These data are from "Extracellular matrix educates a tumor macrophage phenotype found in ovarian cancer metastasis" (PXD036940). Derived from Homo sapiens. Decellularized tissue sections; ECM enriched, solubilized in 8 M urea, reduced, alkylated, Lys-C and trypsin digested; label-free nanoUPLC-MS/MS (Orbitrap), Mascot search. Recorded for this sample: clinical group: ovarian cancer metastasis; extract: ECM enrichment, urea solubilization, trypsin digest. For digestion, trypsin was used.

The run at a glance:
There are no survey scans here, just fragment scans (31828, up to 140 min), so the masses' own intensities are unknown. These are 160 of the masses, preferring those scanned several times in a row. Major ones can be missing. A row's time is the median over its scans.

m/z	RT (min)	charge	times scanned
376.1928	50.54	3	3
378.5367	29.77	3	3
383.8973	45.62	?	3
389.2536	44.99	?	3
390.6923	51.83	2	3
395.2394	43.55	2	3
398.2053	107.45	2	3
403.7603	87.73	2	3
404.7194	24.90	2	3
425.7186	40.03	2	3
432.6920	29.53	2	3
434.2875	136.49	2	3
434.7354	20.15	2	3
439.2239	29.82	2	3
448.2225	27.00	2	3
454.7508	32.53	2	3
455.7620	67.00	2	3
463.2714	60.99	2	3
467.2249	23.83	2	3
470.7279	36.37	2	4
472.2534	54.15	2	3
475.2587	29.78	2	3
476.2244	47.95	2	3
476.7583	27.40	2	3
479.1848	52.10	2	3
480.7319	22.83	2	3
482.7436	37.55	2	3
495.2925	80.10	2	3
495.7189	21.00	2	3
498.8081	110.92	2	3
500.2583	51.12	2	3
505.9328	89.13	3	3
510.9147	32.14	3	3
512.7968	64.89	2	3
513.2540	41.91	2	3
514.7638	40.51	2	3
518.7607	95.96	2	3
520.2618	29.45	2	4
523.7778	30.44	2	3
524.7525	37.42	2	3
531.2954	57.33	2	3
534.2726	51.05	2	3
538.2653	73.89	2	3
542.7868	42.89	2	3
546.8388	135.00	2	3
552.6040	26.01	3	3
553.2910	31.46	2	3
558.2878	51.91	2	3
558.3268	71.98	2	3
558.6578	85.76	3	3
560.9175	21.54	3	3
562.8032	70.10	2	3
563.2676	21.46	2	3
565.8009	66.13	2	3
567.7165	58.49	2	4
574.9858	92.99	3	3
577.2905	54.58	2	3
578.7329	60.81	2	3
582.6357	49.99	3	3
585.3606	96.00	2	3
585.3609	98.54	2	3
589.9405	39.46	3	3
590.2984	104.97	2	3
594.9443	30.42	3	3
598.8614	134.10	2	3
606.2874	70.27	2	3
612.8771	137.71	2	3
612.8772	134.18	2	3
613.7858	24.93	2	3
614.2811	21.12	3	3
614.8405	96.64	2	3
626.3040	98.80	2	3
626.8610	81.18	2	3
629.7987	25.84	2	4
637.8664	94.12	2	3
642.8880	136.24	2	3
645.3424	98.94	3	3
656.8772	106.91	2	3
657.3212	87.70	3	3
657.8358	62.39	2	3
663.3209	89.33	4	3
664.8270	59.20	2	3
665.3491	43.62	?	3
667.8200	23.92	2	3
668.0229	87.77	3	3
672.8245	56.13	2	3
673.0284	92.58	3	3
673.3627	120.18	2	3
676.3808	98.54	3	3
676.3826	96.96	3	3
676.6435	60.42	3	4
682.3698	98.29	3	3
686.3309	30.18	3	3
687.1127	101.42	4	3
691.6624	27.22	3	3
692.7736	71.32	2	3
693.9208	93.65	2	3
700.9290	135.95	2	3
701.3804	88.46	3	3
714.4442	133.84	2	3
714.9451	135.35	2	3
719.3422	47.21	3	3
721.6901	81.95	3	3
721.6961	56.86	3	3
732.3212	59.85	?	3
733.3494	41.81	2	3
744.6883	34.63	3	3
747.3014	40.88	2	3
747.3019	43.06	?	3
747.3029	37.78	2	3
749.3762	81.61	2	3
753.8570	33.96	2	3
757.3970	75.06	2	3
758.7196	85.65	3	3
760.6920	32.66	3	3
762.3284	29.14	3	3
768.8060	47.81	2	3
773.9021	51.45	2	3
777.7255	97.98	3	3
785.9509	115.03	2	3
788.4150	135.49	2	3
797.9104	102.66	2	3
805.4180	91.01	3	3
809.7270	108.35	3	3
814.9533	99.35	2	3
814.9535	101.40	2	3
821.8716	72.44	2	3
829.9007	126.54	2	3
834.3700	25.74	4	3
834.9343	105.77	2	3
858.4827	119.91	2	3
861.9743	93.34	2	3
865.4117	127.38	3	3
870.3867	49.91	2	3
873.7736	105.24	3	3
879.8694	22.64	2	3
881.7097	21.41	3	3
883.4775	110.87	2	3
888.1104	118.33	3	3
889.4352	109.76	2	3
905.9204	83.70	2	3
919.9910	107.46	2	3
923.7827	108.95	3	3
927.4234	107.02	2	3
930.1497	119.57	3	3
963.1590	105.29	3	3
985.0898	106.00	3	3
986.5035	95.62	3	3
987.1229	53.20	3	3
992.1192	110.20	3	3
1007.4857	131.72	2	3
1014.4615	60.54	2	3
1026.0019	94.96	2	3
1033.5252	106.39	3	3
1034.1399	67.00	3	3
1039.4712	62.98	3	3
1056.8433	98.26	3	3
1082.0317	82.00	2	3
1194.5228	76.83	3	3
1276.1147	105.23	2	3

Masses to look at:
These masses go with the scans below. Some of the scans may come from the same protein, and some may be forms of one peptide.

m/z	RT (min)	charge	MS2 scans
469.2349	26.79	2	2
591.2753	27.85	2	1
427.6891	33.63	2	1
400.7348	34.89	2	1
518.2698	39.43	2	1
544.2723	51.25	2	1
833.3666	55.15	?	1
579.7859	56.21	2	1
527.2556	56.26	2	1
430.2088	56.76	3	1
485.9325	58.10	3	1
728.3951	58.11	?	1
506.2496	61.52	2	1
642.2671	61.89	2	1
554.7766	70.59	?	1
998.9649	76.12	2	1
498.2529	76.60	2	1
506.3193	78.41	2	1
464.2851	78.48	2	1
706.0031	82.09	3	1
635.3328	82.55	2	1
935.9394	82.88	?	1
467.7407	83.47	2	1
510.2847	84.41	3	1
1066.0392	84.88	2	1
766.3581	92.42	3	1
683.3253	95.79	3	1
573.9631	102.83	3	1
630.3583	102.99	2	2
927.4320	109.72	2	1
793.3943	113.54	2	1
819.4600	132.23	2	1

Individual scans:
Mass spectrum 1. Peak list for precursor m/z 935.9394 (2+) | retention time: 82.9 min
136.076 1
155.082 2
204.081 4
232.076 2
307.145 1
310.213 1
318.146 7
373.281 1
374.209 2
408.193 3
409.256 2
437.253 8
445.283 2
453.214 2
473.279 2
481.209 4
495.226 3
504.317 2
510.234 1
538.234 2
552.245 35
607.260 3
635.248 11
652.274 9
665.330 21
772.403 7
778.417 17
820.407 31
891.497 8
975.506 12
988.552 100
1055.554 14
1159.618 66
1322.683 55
Peptide call: C(+57.02)APGYYGNPLLIGSTC(+57.02)K
Confidence in the match: 90%
Source protein: Laminin subunit alpha-4 (LAMA4, Q16363)
Fragment assignments: y9 at 988.55, y11 at 1159.62, y12 at 1322.68, y5 at 552.25, y15^2 at 820.41, y6 at 665.33, y7 at 778.42, int. PGYYGN at 652.27, y8 at 891.50, y8-H2O^2 at 437.25, int. PGY at 318.15, a2 at 204.08, int. PGYY at 481.21, y3 at 408.19, y4 at 495.23, b2 at 232.08, int. PGYYG at 538.23, int. PG at 155.08, y2 at 307.15, Y immonium at 136.08

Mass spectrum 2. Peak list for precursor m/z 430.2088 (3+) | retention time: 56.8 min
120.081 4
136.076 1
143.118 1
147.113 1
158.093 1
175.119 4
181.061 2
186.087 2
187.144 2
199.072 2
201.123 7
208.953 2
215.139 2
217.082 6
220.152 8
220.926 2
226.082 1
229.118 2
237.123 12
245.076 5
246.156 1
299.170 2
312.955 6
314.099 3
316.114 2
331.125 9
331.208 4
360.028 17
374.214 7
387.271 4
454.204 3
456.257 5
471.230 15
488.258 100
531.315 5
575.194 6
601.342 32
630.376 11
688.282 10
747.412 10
Peptide call: DESENLLNQAR
Confidence in the match: 99%
Source protein: Laminin subunit alpha-4 (LAMA4, Q16363)
Fragment assignments: y4 at 488.26, y5 at 601.34, y4-NH3 at 471.23, b6 at 688.28, int. SEN at 331.13, y3 at 374.21, a2 at 217.08, b5 at 575.19, b2 at 245.08, y1 at 175.12, b3-H2O at 314.10, y2 at 246.16, y1-NH3 at 158.09

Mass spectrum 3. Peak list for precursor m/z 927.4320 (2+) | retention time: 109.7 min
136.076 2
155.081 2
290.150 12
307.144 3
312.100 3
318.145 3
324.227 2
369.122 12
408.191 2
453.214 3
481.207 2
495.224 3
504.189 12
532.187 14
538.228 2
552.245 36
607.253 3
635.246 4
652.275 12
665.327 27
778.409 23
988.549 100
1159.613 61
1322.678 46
Relative to scan 1, this peptide measures about 17.01 Da lighter. The peaks in common include that scan's y3, y4, y5, y6, y7, y9, y11 and y12.
Peptide call: C(+39.99)APGYYGNPLLIGSTC(+57.02)K
Confidence in the match: 70%
Source protein: Laminin subunit alpha-4 (LAMA4, Q16363), if the peptide is right
Fragment assignments: y9 at 988.55, y11 at 1159.61, y12 at 1322.68, y5 at 552.25, y6 at 665.33, y7 at 778.41, b5 at 532.19, int. PGYYGN at 652.28, a5 at 504.19, b4 at 369.12, y4 at 495.22, b3 at 312.10, int. PGY at 318.15, y2 at 307.14, Y immonium at 136.08, int. PGYYG at 538.23, int. PLL at 324.23, y3 at 408.19, int. PGYY at 481.21, int. PG at 155.08

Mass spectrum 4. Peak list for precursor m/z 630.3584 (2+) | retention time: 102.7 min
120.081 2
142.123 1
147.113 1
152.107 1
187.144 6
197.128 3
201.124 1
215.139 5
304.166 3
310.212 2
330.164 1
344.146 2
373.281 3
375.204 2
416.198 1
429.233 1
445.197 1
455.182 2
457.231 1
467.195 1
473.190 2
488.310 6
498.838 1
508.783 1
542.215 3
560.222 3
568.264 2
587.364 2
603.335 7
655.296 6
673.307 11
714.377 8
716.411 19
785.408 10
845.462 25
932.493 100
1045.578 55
Peptide call: LTLSELDDIIK
Confidence in the match: 99%
Source protein: Laminin subunit alpha-4 (LAMA4, Q16363)
Fragment assignments: y8 at 932.49, y9 at 1045.58, y7 at 845.46, y5 at 603.34, a2 at 187.14, y4 at 488.31, b2 at 215.14, b2-H2O at 197.13, y3 at 373.28, b3-H2O at 310.21, int. LDD at 344.15, int. ELDD at 473.19, int. LSE at 330.16, int. LS at 201.12, int. SELD at 445.20, int. LDDI at 457.23, y1 at 147.11

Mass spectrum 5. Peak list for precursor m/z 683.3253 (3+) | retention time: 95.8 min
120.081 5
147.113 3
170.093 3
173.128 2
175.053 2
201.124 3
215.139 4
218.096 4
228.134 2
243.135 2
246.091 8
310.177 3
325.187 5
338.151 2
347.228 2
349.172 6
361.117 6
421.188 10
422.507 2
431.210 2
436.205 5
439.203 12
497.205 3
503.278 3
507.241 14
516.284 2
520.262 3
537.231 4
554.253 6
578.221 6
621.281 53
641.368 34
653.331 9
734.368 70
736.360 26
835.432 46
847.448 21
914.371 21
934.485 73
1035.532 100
Peptide call: NMDPLNDNVTSLLNASSDK
Confidence in the match: 99%
Source protein: Myosin-11 (MYH11, P35749)
Fragment assignments: y10 at 1035.53, y9 at 934.49, y7 at 734.37, y6 at 621.28, y16-H2O^2 at 835.43, y8 at 847.45, b8 at 914.37, y5 at 507.24, b2 at 246.09, y3 at 349.17, int. PLNDN at 554.25, b3 at 361.12, y4 at 436.21, int. PLN at 325.19, a2 at 218.10, y1 at 147.11, int. VT at 201.12, int. LN at 228.13, int. VT-CO at 173.13

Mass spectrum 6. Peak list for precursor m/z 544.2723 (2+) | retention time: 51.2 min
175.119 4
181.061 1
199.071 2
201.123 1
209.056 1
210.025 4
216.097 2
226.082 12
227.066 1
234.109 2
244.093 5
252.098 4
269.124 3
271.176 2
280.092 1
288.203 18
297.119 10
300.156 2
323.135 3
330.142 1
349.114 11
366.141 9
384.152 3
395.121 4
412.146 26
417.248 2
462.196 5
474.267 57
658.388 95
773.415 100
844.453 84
Peptide call: ENADLAGELR
Confidence in the match: 99%
Source protein: Myosin-11 (MYH11, P35749)
Fragment assignments: y7 at 773.42, y6 at 658.39, y8 at 844.45, y4 at 474.27, b4-H2O at 412.15, y2 at 288.20, b2-H2O at 226.08, b3-H2O at 297.12, b2 at 244.09, y1 at 175.12, y2-NH3 at 271.18, y3 at 417.25, int. ADL at 300.16, a2 at 216.10, b2-NH3 at 227.07

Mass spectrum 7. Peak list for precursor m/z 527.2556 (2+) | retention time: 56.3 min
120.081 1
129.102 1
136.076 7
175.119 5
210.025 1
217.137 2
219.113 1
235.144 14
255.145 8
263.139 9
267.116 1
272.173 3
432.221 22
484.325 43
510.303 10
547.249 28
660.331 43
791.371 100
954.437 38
Peptide call: VYMIDAADR
Confidence in the match: 99%
Source protein: ADP-ribosylation factor-like protein 8B (ARL8B, Q9NVJ2)
Fragment assignments: y7 at 791.37, y6 at 660.33, y8 at 954.44, y5 at 547.25, y4 at 432.22, a2 at 235.14, b2 at 263.14, Y immonium at 136.08, y1 at 175.12

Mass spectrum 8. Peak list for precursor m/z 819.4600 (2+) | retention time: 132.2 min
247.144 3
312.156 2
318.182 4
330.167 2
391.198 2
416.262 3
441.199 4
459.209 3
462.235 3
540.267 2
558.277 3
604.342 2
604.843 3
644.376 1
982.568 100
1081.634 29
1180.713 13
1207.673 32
Peptide call: NLTEVVPQLLDQLR
Confidence in the match: 90%
Source protein: Laminin subunit alpha-4 (LAMA4, Q16363)
Fragment assignments: y8 at 982.57, y9 at 1081.63, y10 at 1180.71, b4-NH3 at 441.20, y3 at 416.26, int. TEV at 330.17, b5-NH3 at 540.27, b3-NH3 at 312.16, y5 at 644.38

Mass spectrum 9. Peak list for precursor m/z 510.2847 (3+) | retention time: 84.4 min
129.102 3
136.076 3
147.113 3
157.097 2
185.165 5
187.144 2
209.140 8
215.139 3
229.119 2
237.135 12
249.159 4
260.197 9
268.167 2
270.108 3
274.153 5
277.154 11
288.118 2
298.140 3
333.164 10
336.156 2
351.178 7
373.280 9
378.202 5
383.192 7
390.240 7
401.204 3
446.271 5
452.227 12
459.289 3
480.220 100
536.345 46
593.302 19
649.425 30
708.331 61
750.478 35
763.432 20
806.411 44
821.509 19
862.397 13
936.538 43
Peptide call: HVNEIN(+0.98)ATIYLLK
Confidence in the match: 90%
Source protein: Laminin subunit alpha-4 (LAMA4, Q16363)
Fragment assignments: b4 at 480.22, b6 at 708.33, y4 at 536.35, y8 at 936.54, y6 at 750.48, y5 at 649.43, y7 at 821.51, b5 at 593.30, b8-H2O at 862.40, a4 at 452.23, b2 at 237.14, int. IY at 277.15, b3-H2O at 333.16, y3 at 373.28, y2 at 260.20, a2 at 209.14, b3 at 351.18, int. IYL at 390.24, int. TIY at 378.20, int. IY-CO at 249.16, y1-H2O at 129.10, Y immonium at 136.08, int. IN(+0.98)AT at 401.20, int. N(+0.98)AT-H2O at 270.11, y1 at 147.11, int. TI at 215.14, int. N(+0.98)AT at 288.12, y3^2 at 187.14, int. IN(+0.98) at 229.12

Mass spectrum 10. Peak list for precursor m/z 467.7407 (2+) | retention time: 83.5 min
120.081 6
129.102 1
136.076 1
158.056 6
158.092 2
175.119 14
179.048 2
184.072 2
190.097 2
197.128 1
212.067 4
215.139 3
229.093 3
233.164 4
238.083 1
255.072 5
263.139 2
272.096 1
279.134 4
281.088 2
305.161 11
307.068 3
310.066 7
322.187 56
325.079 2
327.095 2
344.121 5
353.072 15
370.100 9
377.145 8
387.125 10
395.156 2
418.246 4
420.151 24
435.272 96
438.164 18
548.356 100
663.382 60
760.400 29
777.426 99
Peptide call: (+43.01)-NNDLLFR
Confidence in the match: 90%
Source protein: Unconventional myosin-Ic (MYO1C, O00159) (or a close relative)
Fragment assignments: y4 at 548.36, y6 at 777.43, y3 at 435.27, y5 at 663.38, y2 at 322.19, y6-NH3 at 760.40, y1 at 175.12, y2-NH3 at 305.16, b3 at 387.13, b3-NH3 at 370.10, F immonium at 120.08, b1 at 158.06, b2-NH3 at 255.07, y3-NH3 at 418.25, y1-NH3 at 158.09, b2 at 272.10

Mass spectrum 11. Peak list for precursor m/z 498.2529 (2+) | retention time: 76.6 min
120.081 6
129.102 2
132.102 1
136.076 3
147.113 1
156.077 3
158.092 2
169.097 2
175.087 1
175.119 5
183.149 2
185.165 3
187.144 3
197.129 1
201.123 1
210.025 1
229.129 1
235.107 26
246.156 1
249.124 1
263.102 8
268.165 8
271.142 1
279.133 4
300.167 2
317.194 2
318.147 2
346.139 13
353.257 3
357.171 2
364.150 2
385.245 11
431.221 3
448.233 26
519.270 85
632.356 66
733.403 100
Peptide call: DFTLAMAAR
Confidence in the match: 99%
Source protein: Olfactomedin-like protein 3 (OLFML3, Q9NRN5)
Fragment assignments: y7 at 733.40, y5 at 519.27, y6 at 632.36, y4 at 448.23, a2 at 235.11, b3-H2O at 346.14, b2 at 263.10, F immonium at 120.08, y1 at 175.12, b3 at 364.15, y1-NH3 at 158.09, y3-NH3 at 300.17, y3 at 317.19, y2 at 246.16, y2-NH3 at 229.13, int. FT at 249.12

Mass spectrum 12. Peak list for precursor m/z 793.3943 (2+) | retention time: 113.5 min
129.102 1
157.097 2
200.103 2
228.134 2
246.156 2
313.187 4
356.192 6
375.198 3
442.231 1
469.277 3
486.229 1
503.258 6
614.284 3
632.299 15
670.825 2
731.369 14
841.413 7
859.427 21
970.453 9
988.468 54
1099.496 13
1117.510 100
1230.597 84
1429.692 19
Peptide call: (+43.01)-IAQLEEQVEQEAR
Confidence in the match: 90%
Source protein: Myosin-11 (MYH11, P35749)
Fragment assignments: y9 at 1117.51, y10 at 1230.60, y8 at 988.47, y7 at 859.43, y12 at 1429.69, y5 at 632.30, y6 at 731.37, y9-H2O at 1099.50, y8-H2O at 970.45, y7-H2O at 841.41, y4 at 503.26, b3 at 356.19, int. AQL at 313.19, b4 at 469.28, y5-H2O at 614.28, y3 at 375.20, int. AQ at 200.10, b2 at 228.13, y11-H2O^2 at 670.83, b1 at 157.10, y2 at 246.16, a1 at 129.10, y4-NH3 at 486.23, int. AQLE at 442.23

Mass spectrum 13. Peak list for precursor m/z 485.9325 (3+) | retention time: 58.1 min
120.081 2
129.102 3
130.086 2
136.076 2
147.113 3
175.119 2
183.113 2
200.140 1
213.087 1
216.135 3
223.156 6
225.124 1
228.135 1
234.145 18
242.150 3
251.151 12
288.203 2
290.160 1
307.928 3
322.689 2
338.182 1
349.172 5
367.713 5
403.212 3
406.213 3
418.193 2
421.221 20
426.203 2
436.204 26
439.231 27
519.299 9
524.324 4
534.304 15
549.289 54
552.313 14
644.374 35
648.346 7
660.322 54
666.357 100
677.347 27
Peptide call: HISTLNIQLSDSK
Confidence in the match: 99%
Source protein: Myosin-11 (MYH11, P35749)
Fragment assignments: b6 at 666.36, y5 at 549.29, y6-NH3 at 660.32, y6 at 677.35, b4 at 439.23, y4 at 436.20, b4-H2O at 421.22, y2 at 234.15, b5-H2O at 534.30, b5 at 552.31, b2 at 251.15, b6-H2O at 648.35, a2 at 223.16, y3 at 349.17, y1 at 147.11, y1-H2O at 129.10, int. IQ at 242.15, y2-H2O at 216.14, y4-H2O at 418.19, y1-NH3 at 130.09, b3 at 338.18, int. LN at 228.14, int. LN-CO at 200.14

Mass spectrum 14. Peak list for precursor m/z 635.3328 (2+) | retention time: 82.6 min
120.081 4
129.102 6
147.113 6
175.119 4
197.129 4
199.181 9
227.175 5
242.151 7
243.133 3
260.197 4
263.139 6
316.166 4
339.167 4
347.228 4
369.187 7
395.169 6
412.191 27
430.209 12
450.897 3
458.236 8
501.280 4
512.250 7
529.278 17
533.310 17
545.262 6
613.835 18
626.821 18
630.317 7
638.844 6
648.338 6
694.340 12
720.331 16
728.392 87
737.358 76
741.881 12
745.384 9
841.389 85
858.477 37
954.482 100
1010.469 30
Peptide call: (+43.01)-RPDPIDWSLK
Confidence in the match: 85%
Source protein: Glycine amidinotransferase, mitochondrial (GATM, P50440)
Fragment assignments: b6 at 737.36, y7 at 858.48, b8 at 1010.47, b3 at 412.19, p-NH3^2 at 626.82, y4 at 533.31, b6-NH3 at 720.33, b6^2 at 369.19, y5-H2O at 630.32, int. PIDW at 512.25, y5 at 648.34, y1 at 147.11, y1-H2O at 129.10, b3-NH3 at 395.17, y2 at 260.20, y3 at 347.23

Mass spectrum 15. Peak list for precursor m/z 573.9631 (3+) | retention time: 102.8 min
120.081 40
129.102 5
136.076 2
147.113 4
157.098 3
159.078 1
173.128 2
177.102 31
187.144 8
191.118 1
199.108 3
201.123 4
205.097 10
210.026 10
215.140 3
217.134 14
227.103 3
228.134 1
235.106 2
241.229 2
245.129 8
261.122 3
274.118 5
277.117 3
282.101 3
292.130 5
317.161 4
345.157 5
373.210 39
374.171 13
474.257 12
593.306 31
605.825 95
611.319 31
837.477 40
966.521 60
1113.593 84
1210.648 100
Peptide call: GFSAFPFELLHTPEK
Confidence in the match: 99%
Source protein: Epoxide hydrolase 1 (EPHX1, P07099)
Fragment assignments: y10 at 1210.65, y10^2 at 605.83, y9 at 1113.59, y8 at 966.52, F immonium at 120.08, y7 at 837.48, y3 at 373.21, y5-H2O at 593.31, a2 at 177.10, y5 at 611.32, int. FP-CO at 217.13, int. PFE at 374.17, y4 at 474.26, b2 at 205.10, int. FP at 245.13, b3-H2O at 274.12, b3 at 292.13, b4-H2O at 345.16, y1-H2O at 129.10, y1 at 147.11, int. PE at 227.10, int. FE at 277.12, int. TP at 199.11, int. FS at 235.11, int. SA at 159.08

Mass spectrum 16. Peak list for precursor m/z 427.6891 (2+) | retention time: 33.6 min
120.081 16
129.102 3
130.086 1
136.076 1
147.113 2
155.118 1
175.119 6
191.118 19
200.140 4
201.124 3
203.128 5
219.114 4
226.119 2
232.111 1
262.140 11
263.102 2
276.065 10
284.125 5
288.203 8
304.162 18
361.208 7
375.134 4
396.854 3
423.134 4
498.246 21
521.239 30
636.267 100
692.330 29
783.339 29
Peptide call: AFQDMDK
Confidence in the match: 85%
Also possible: AFDQMDK (confidence 5%)
The peaks leave doubt about the order of one residue pair.
Source protein: Teashirt homolog 2 (TSHZ2, Q9NRE2)
Fragment assignments for the first candidate: y5 at 636.27, y6 at 783.34, a2 at 191.12, F immonium at 120.08, y2 at 262.14, int. QDM at 375.13, b2 at 219.11, y1-H2O at 129.10, y1 at 147.11, y1-NH3 at 130.09

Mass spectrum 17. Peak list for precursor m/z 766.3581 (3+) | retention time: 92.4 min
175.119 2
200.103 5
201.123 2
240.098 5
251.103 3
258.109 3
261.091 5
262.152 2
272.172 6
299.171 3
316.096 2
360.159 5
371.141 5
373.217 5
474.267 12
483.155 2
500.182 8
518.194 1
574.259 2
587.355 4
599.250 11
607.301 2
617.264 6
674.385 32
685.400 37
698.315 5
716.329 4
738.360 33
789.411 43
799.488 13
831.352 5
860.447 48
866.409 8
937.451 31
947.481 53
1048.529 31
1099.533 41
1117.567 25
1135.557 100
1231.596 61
Peptide call: EQMEVVN(+0.98)MSLSTSADSLTTPR
Confidence in the match: 90%
Source protein: Laminin subunit alpha-4 (LAMA4, Q16363)
Fragment assignments: y11 at 1135.56, y9 at 947.48, y8 at 860.45, y7 at 789.41, y6 at 674.39, y10 at 1048.53, y4 at 474.27, b5-H2O at 599.25, b4-H2O at 500.18, b5 at 617.26, y2 at 272.17, b2-H2O at 240.10, b7 at 831.35, b3-H2O at 371.14, int. ME at 261.09, int. MEV at 360.16, y3 at 373.22, b6-H2O at 698.32, b6 at 716.33, y5 at 587.36, b2 at 258.11, y1 at 175.12, int. SL at 201.12, b4 at 518.19

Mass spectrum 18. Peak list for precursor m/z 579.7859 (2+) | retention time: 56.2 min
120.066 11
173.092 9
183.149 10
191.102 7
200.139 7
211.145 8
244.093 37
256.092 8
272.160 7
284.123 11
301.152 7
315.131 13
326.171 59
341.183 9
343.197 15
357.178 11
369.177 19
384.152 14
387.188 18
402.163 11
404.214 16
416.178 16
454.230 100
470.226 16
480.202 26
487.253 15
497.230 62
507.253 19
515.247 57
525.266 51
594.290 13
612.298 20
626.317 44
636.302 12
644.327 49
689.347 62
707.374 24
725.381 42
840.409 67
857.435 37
Peptide call: LGTDQPLDQAT
Confidence in the match: 99%
Source protein: Calponin-1 (CNN1, P51911)
Fragment assignments: int. DQPL at 454.23, b8 at 840.41, b5-H2O at 497.23, int. PLD at 326.17, b5 at 515.25, int. PLDQA at 525.27, y6 at 644.33, y6-H2O at 626.32, b7 at 725.38, int. DQ at 244.09, b7-H2O at 707.37, b6 at 612.30, b4-H2O at 369.18, b4 at 387.19, y4-H2O at 416.18, a5 at 487.25, int. DQA at 315.13, b6-H2O at 594.29, y1 at 120.07, int. LDQ at 357.18, int. GTDQ at 402.16, int. PL-CO at 183.15, y2-H2O at 173.09, int. PL at 211.15, y2 at 191.10, b3 at 272.16, y3-H2O at 301.15

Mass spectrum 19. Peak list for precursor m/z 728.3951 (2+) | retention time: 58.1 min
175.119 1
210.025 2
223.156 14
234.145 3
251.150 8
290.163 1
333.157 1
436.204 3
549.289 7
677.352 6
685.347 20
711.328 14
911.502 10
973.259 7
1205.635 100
Same neutral mass as scan 13, in a different charge state and at about the same time. Shared peaks include scan 13's b2, y2, y4, y5 and y6.
Peptide call: HISTLNIQLSDSK
Confidence in the match: 90%
Source protein: Myosin-11 (MYH11, P35749)
Fragment assignments: y11 at 1205.64, a2 at 223.16, b2 at 251.15, y5 at 549.29, y6 at 677.35, y2 at 234.15, y4 at 436.20

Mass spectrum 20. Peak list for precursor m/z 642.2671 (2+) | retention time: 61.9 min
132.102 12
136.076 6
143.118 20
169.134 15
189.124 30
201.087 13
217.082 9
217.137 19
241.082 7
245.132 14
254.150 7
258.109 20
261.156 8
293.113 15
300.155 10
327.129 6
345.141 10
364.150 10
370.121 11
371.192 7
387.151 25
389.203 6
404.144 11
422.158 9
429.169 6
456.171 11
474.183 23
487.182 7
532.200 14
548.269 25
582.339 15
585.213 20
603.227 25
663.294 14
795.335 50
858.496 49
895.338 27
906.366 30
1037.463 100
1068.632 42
Peptide call: SEQEEYEAEGI
Confidence in the match: 99%
Source protein: Unconventional myosin-Ic (MYO1C, O00159)
Fragment assignments: y2 at 189.12, b7 at 895.34, int. EQE at 387.15, b5 at 603.23, b4 at 474.18, int. AEG at 258.11, b5-H2O at 585.21, y6-H2O at 663.29, y1 at 132.10, int. EEY-H2O at 404.14, b4-H2O at 456.17, y3-H2O at 300.16, b3 at 345.14, int. YEA at 364.15, int. EEY at 422.16, b2 at 217.08, y4-H2O at 371.19, y4 at 389.20, Y immonium at 136.08, b3-H2O at 327.13

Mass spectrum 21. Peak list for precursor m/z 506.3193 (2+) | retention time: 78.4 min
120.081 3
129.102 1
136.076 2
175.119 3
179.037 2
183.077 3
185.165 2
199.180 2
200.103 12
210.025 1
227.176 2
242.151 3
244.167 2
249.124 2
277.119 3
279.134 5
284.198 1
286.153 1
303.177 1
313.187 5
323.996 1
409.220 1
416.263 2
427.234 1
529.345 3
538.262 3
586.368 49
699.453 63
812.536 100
Peptide call: AQLLGLIQR
Confidence in the match: 99%
Source protein: GTPase IMAP family member 4 (GIMAP4, Q9NUV9)
Fragment assignments: y7 at 812.54, y6 at 699.45, y5 at 586.37, b2 at 200.10, b3 at 313.19, b2-NH3 at 183.08, int. QL at 242.15, y1 at 175.12, y4 at 529.35, int. LL-CO at 199.18, int. LL at 227.18, y3 at 416.26, y2-NH3 at 286.15, int. LLG at 284.20, y2 at 303.18

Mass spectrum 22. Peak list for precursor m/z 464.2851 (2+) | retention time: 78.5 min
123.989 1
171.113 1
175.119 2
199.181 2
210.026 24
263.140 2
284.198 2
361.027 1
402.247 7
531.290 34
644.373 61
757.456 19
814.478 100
Peptide call: LGLLENLR
Confidence in the match: 99%
Source protein: Unconventional myosin-Ic (MYO1C, O00159)
Fragment assignments: y7 at 814.48, y5 at 644.37, y4 at 531.29, y6 at 757.46, y3 at 402.25, b3 at 284.20, y1 at 175.12, b2 at 171.11

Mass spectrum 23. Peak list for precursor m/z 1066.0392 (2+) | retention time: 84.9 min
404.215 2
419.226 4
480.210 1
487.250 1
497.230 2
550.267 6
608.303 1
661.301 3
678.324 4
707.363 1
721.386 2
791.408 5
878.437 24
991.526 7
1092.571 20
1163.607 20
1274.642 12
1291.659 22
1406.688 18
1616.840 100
Against scan 18, the neutral mass is about 972.51 Da heavier. Moved by the same mass: that scan's y1 to 1092.57 (y10 here), y2 to 1163.61 (y11 here), y6 to 1616.84 (y15 here).
Peptide call: LGTDQPLDQATISLQMGTNK
Confidence in the match: 99%
Source protein: Calponin-1 (CNN1, P51911)
Fragment assignments: y15 at 1616.84, y8 at 878.44, y12 at 1291.66, y10 at 1092.57, y11 at 1163.61, y13 at 1406.69, y12-NH3 at 1274.64, y9 at 991.53, y5 at 550.27, y7 at 791.41, y6 at 678.32, y4 at 419.23, y6-NH3 at 661.30, b5-H2O at 497.23, b7-H2O at 707.36

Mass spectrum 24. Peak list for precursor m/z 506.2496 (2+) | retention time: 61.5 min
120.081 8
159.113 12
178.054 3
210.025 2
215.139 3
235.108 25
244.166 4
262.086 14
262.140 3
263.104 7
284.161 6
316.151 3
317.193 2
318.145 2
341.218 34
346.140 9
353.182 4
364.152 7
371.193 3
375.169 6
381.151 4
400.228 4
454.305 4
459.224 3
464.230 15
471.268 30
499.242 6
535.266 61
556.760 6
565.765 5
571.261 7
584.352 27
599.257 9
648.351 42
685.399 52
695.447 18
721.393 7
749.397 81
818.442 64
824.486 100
Relative to scan 11, the neutral mass is about 15.99 Da heavier. Recurring here: scan 11's b2, b3 and y3. Shifted by that mass: that scan's y4 to 464.23, y5 to 535.27, y6 to 648.35, y7 to 749.40.
Peptide call: DFTLAM(+15.99)AAR
Confidence in the match: 99%
Source protein: Olfactomedin-like protein 3 (OLFML3, Q9NRN5)
Fragment assignments: y7 at 749.40, y5 at 535.27, y7-CH4SO at 685.40, y6 at 648.35, y5-CH4SO at 471.27, y6-CH4SO at 584.35, a2 at 235.11, y4 at 464.23, b3-H2O at 346.14, F immonium at 120.08, b2 at 263.10, b3 at 364.15, y4-CH4SO at 400.23, b4-H2O at 459.22, y3 at 317.19

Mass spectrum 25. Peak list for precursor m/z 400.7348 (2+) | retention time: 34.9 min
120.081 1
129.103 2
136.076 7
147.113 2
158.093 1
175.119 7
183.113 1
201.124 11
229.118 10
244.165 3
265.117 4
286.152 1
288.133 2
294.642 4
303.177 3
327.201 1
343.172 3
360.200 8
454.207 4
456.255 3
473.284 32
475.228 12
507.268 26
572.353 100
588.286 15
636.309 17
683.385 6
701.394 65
Peptide call: VEVINAR
Confidence in the match: 99%
Source protein: Glutathione hydrolase 5 proenzyme (GGT5, P36269)
Fragment assignments: y5 at 572.35, y6 at 701.39, y4 at 473.28, a2 at 201.12, b2 at 229.12, y3 at 360.20, y1 at 175.12, y6-H2O at 683.39, y3-NH3 at 343.17, y4-NH3 at 456.26, y1-NH3 at 158.09, int. VIN at 327.20

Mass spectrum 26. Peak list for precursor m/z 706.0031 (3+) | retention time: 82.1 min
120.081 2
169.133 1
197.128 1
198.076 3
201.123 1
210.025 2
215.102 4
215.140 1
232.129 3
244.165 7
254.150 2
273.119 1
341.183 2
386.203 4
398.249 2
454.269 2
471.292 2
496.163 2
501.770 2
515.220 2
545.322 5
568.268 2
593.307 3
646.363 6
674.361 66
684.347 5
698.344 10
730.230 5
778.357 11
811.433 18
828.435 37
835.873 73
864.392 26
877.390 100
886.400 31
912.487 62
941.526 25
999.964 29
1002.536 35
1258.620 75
Peptide call: RQIFEPGLGMEHC(+57.02)DTLNV
Confidence in the match: 99%
Source protein: Calponin-1 (CNN1, P51911)
Fragment assignments: b15-H2O^2 at 877.39, b11 at 1258.62, b14^2 at 835.87, b5 at 674.36, b7 at 828.44, b15^2 at 886.40, b17^2 at 999.96, b8 at 941.53, b13^2 at 778.36, b12^2 at 698.34, a5 at 646.36, b4 at 545.32, y2-NH3 at 215.10, y2 at 232.13, F immonium at 120.08, b3 at 398.25, int. TL at 215.14, int. TL-H2O at 197.13

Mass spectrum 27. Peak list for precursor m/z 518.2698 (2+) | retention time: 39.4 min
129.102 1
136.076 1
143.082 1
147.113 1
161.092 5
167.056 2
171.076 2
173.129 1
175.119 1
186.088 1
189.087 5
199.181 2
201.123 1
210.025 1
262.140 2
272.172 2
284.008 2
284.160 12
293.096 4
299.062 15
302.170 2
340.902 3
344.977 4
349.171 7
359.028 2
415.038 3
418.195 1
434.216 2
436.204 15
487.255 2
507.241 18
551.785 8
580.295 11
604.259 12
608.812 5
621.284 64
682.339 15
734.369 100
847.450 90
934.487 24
Relative to scan 5, this peptide measures about 1012.43 Da lighter. Shared peaks include scan 5's y1, y3, y4, y5, y6, y7, y8 and y9.
Peptide call: TSLLNASSDK
Confidence in the match: 99%
Source protein: Myosin-11 (MYH11, P35749)
Fragment assignments: y7 at 734.37, y8 at 847.45, y6 at 621.28, y9 at 934.49, y5 at 507.24, y4 at 436.20, y6-NH3 at 604.26, b3-H2O at 284.16, y3 at 349.17, b2 at 189.09, a2 at 161.09, b3 at 302.17, y2 at 262.14, b2-H2O at 171.08, y1-H2O at 129.10, y1 at 147.11, int. SL at 201.12, int. SL-CO at 173.13, y4-H2O at 418.20, int. NA at 186.09

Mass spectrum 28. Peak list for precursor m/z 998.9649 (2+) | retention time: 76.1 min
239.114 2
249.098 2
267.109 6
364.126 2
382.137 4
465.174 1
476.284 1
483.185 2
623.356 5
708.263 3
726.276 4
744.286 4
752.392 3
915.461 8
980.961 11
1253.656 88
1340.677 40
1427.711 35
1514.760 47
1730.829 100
Peptide call: HEN(+0.98)TSSSPIQYEFSLTR
Confidence in the match: 99%
Source protein: Thy-1 membrane glycoprotein (THY1, P04216)
Fragment assignments: y15 at 1730.83, y10 at 1253.66, y13 at 1514.76, y11 at 1340.68, y12 at 1427.71, y7 at 915.46, b2 at 267.11, y5 at 623.36, b3 at 382.14, b7-H2O at 726.28, b7 at 744.29, y6 at 752.39, b4 at 483.19, b3-H2O at 364.13, a2 at 239.11, b2-H2O at 249.10, b4-H2O at 465.17, y4 at 476.28

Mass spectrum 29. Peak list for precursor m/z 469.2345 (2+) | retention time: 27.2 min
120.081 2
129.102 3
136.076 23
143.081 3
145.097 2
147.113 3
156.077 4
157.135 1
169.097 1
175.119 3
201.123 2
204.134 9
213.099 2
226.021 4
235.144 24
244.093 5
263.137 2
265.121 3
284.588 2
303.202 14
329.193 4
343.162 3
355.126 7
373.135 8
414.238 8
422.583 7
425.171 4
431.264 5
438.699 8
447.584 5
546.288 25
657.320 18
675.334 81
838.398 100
Peptide call: VYEDQVGK
Confidence in the match: 99%
Source protein: ER membrane protein complex subunit 1 (EMC1, Q8N766)
Fragment assignments: y7 at 838.40, y6 at 675.33, y5 at 546.29, a2 at 235.14, Y immonium at 136.08, y6-H2O at 657.32, y3 at 303.20, y2 at 204.13, int. EDQ at 373.14, y4-NH3 at 414.24, int. EDQ-H2O at 355.13, int. DQ at 244.09, y4 at 431.26, int. DQV at 343.16, y1-H2O at 129.10, y1 at 147.11, b2 at 263.14

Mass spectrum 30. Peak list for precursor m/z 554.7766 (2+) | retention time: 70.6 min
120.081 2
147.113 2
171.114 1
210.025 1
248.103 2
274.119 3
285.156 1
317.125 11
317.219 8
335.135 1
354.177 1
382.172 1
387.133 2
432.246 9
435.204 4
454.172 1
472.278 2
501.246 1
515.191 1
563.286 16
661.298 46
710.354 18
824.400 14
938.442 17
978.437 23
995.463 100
Peptide call: IGNNFMDGLK
Confidence in the match: 99%
Source protein: Calponin-1 (CNN1, P51911)
Fragment assignments: y9 at 995.46, y9-NH3 at 978.44, y6 at 710.35, y8 at 938.44, y5 at 563.29, y7 at 824.40, y4 at 432.25, y3 at 317.22, F immonium at 120.08, y1 at 147.11, b2 at 171.11, b4-NH3 at 382.17, b3 at 285.16

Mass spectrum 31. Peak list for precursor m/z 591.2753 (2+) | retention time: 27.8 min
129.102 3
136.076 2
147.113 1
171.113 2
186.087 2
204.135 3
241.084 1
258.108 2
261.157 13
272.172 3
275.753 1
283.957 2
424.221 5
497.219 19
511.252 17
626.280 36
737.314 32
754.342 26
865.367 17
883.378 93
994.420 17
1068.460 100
Peptide call: LGQEQDSYGGK
Confidence in the match: 99%
Source protein: Serum amyloid P-component (APCS, P02743)
Fragment assignments: y10 at 1068.46, y8 at 883.38, y6 at 626.28, y7-NH3 at 737.31, y7 at 754.34, y9-H2O^2 at 497.22, y8-H2O at 865.37, y9-NH3 at 994.42, y5 at 511.25, y3 at 261.16, y4 at 424.22, y2 at 204.14, y1-H2O at 129.10, b2 at 171.11, int. GQ at 186.09, int. QE at 258.11, Y immonium at 136.08, y1 at 147.11

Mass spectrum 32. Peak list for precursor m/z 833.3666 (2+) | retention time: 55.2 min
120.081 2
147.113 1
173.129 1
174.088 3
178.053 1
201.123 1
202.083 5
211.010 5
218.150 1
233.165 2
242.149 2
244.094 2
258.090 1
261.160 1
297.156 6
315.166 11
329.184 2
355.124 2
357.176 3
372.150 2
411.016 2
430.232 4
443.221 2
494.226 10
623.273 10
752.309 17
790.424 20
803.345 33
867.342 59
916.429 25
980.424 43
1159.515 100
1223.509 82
Peptide call: NSLQDQLDEEM(+15.99)EAK
Confidence in the match: 99%
Source protein: Myosin-11 (MYH11, P35749)
Fragment assignments: y10-CH4SO at 1159.52, y10 at 1223.51, y7 at 867.34, y8 at 980.42, y7-CH4SO at 803.35, y8-CH4SO at 916.43, y6 at 752.31, b3 at 315.17, y5 at 623.27, y4 at 494.23, b3-H2O at 297.16, b2 at 202.08, y4-CH4SO at 430.23, a2 at 174.09, int. LQD at 357.18, b4 at 443.22, y3-H2O at 329.18, int. QDQ at 372.15, int. LQ at 242.15, int. QD at 244.09, y1 at 147.11, y2 at 218.15, y2-NH3 at 201.12

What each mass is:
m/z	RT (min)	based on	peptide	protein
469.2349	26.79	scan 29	VYEDQVGK	EMC1
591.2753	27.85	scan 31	LGQEQDSYGGK	APCS
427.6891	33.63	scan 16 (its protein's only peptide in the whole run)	AFQDMDK	TSHZ2 (rests on one peptide)
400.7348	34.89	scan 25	VEVINAR	GGT5
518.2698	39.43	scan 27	TSLLNASSDK	MYH11
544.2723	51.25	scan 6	ENADLAGELR	MYH11
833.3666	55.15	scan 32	NSLQDQLDEEM(+15.99)EAK	MYH11
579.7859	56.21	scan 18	LGTDQPLDQAT	CNN1
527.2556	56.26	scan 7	VYMIDAADR	ARL8B
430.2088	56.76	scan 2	DESENLLNQAR	LAMA4
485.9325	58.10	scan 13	HISTLNIQLSDSK	MYH11
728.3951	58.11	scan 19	HISTLNIQLSDSK	MYH11
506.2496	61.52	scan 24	DFTLAM(+15.99)AAR	OLFML3
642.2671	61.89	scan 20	SEQEEYEAEGI	MYO1C
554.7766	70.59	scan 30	IGNNFMDGLK	CNN1
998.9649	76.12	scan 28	HEN(+0.98)TSSSPIQYEFSLTR	THY1
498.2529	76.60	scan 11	DFTLAMAAR	OLFML3
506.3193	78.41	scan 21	AQLLGLIQR	GIMAP4
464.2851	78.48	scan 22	LGLLENLR	MYO1C
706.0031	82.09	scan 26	RQIFEPGLGMEHC(+57.02)DTLNV	CNN1
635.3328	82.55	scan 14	(+43.01)-RPDPIDWSLK	GATM
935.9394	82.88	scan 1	C(+57.02)APGYYGNPLLIGSTC(+57.02)K	LAMA4
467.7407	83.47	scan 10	(+43.01)-NNDLLFR	MYO1C (or a close relative)
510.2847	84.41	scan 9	HVNEIN(+0.98)ATIYLLK	LAMA4
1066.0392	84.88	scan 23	LGTDQPLDQATISLQMGTNK	CNN1
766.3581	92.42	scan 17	EQMEVVN(+0.98)MSLSTSADSLTTPR	LAMA4
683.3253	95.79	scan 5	NMDPLNDNVTSLLNASSDK	MYH11
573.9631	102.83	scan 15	GFSAFPFELLHTPEK	EPHX1
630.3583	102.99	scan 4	LTLSELDDIIK	LAMA4
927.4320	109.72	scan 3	C(+39.99)APGYYGNPLLIGSTC(+57.02)K (uncertain)	LAMA4, if the peptide is right
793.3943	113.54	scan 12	(+43.01)-IAQLEEQVEQEAR	MYH11
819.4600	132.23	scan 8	NLTEVVPQLLDQLR	LAMA4

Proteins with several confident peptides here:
- Scans 1, 2, 4, 8, 9 and 17: 6 peptides of Laminin subunit alpha-4 (LAMA4, Q16363). These scans cover residues 169-185, 310-322, 525-556, 667-677 and 787-800 of its 1823 residues. Scan 3 may belong here too.
- Scans 5, 6, 12, 13, 19, 27 and 32: 6 peptides of Myosin-11 (MYH11, P35749). These scans cover residues 595-613, 1232-1241, 1346-1359, 1365-1377 and 1823-1835 of its 1972 residues.
- Scans 10, 20 and 22: 3 peptides of Unconventional myosin-Ic (MYO1C, O00159). These scans cover residues 456-466, 562-568 and 649-656 of its 1063 residues. 1 of the peptides could also come from a close relative.
- Scans 18, 23, 26 and 30: 4 peptides of Calponin-1 (CNN1, P51911). These scans cover residues 46-55, 193-212 and 226-243 of its 297 residues.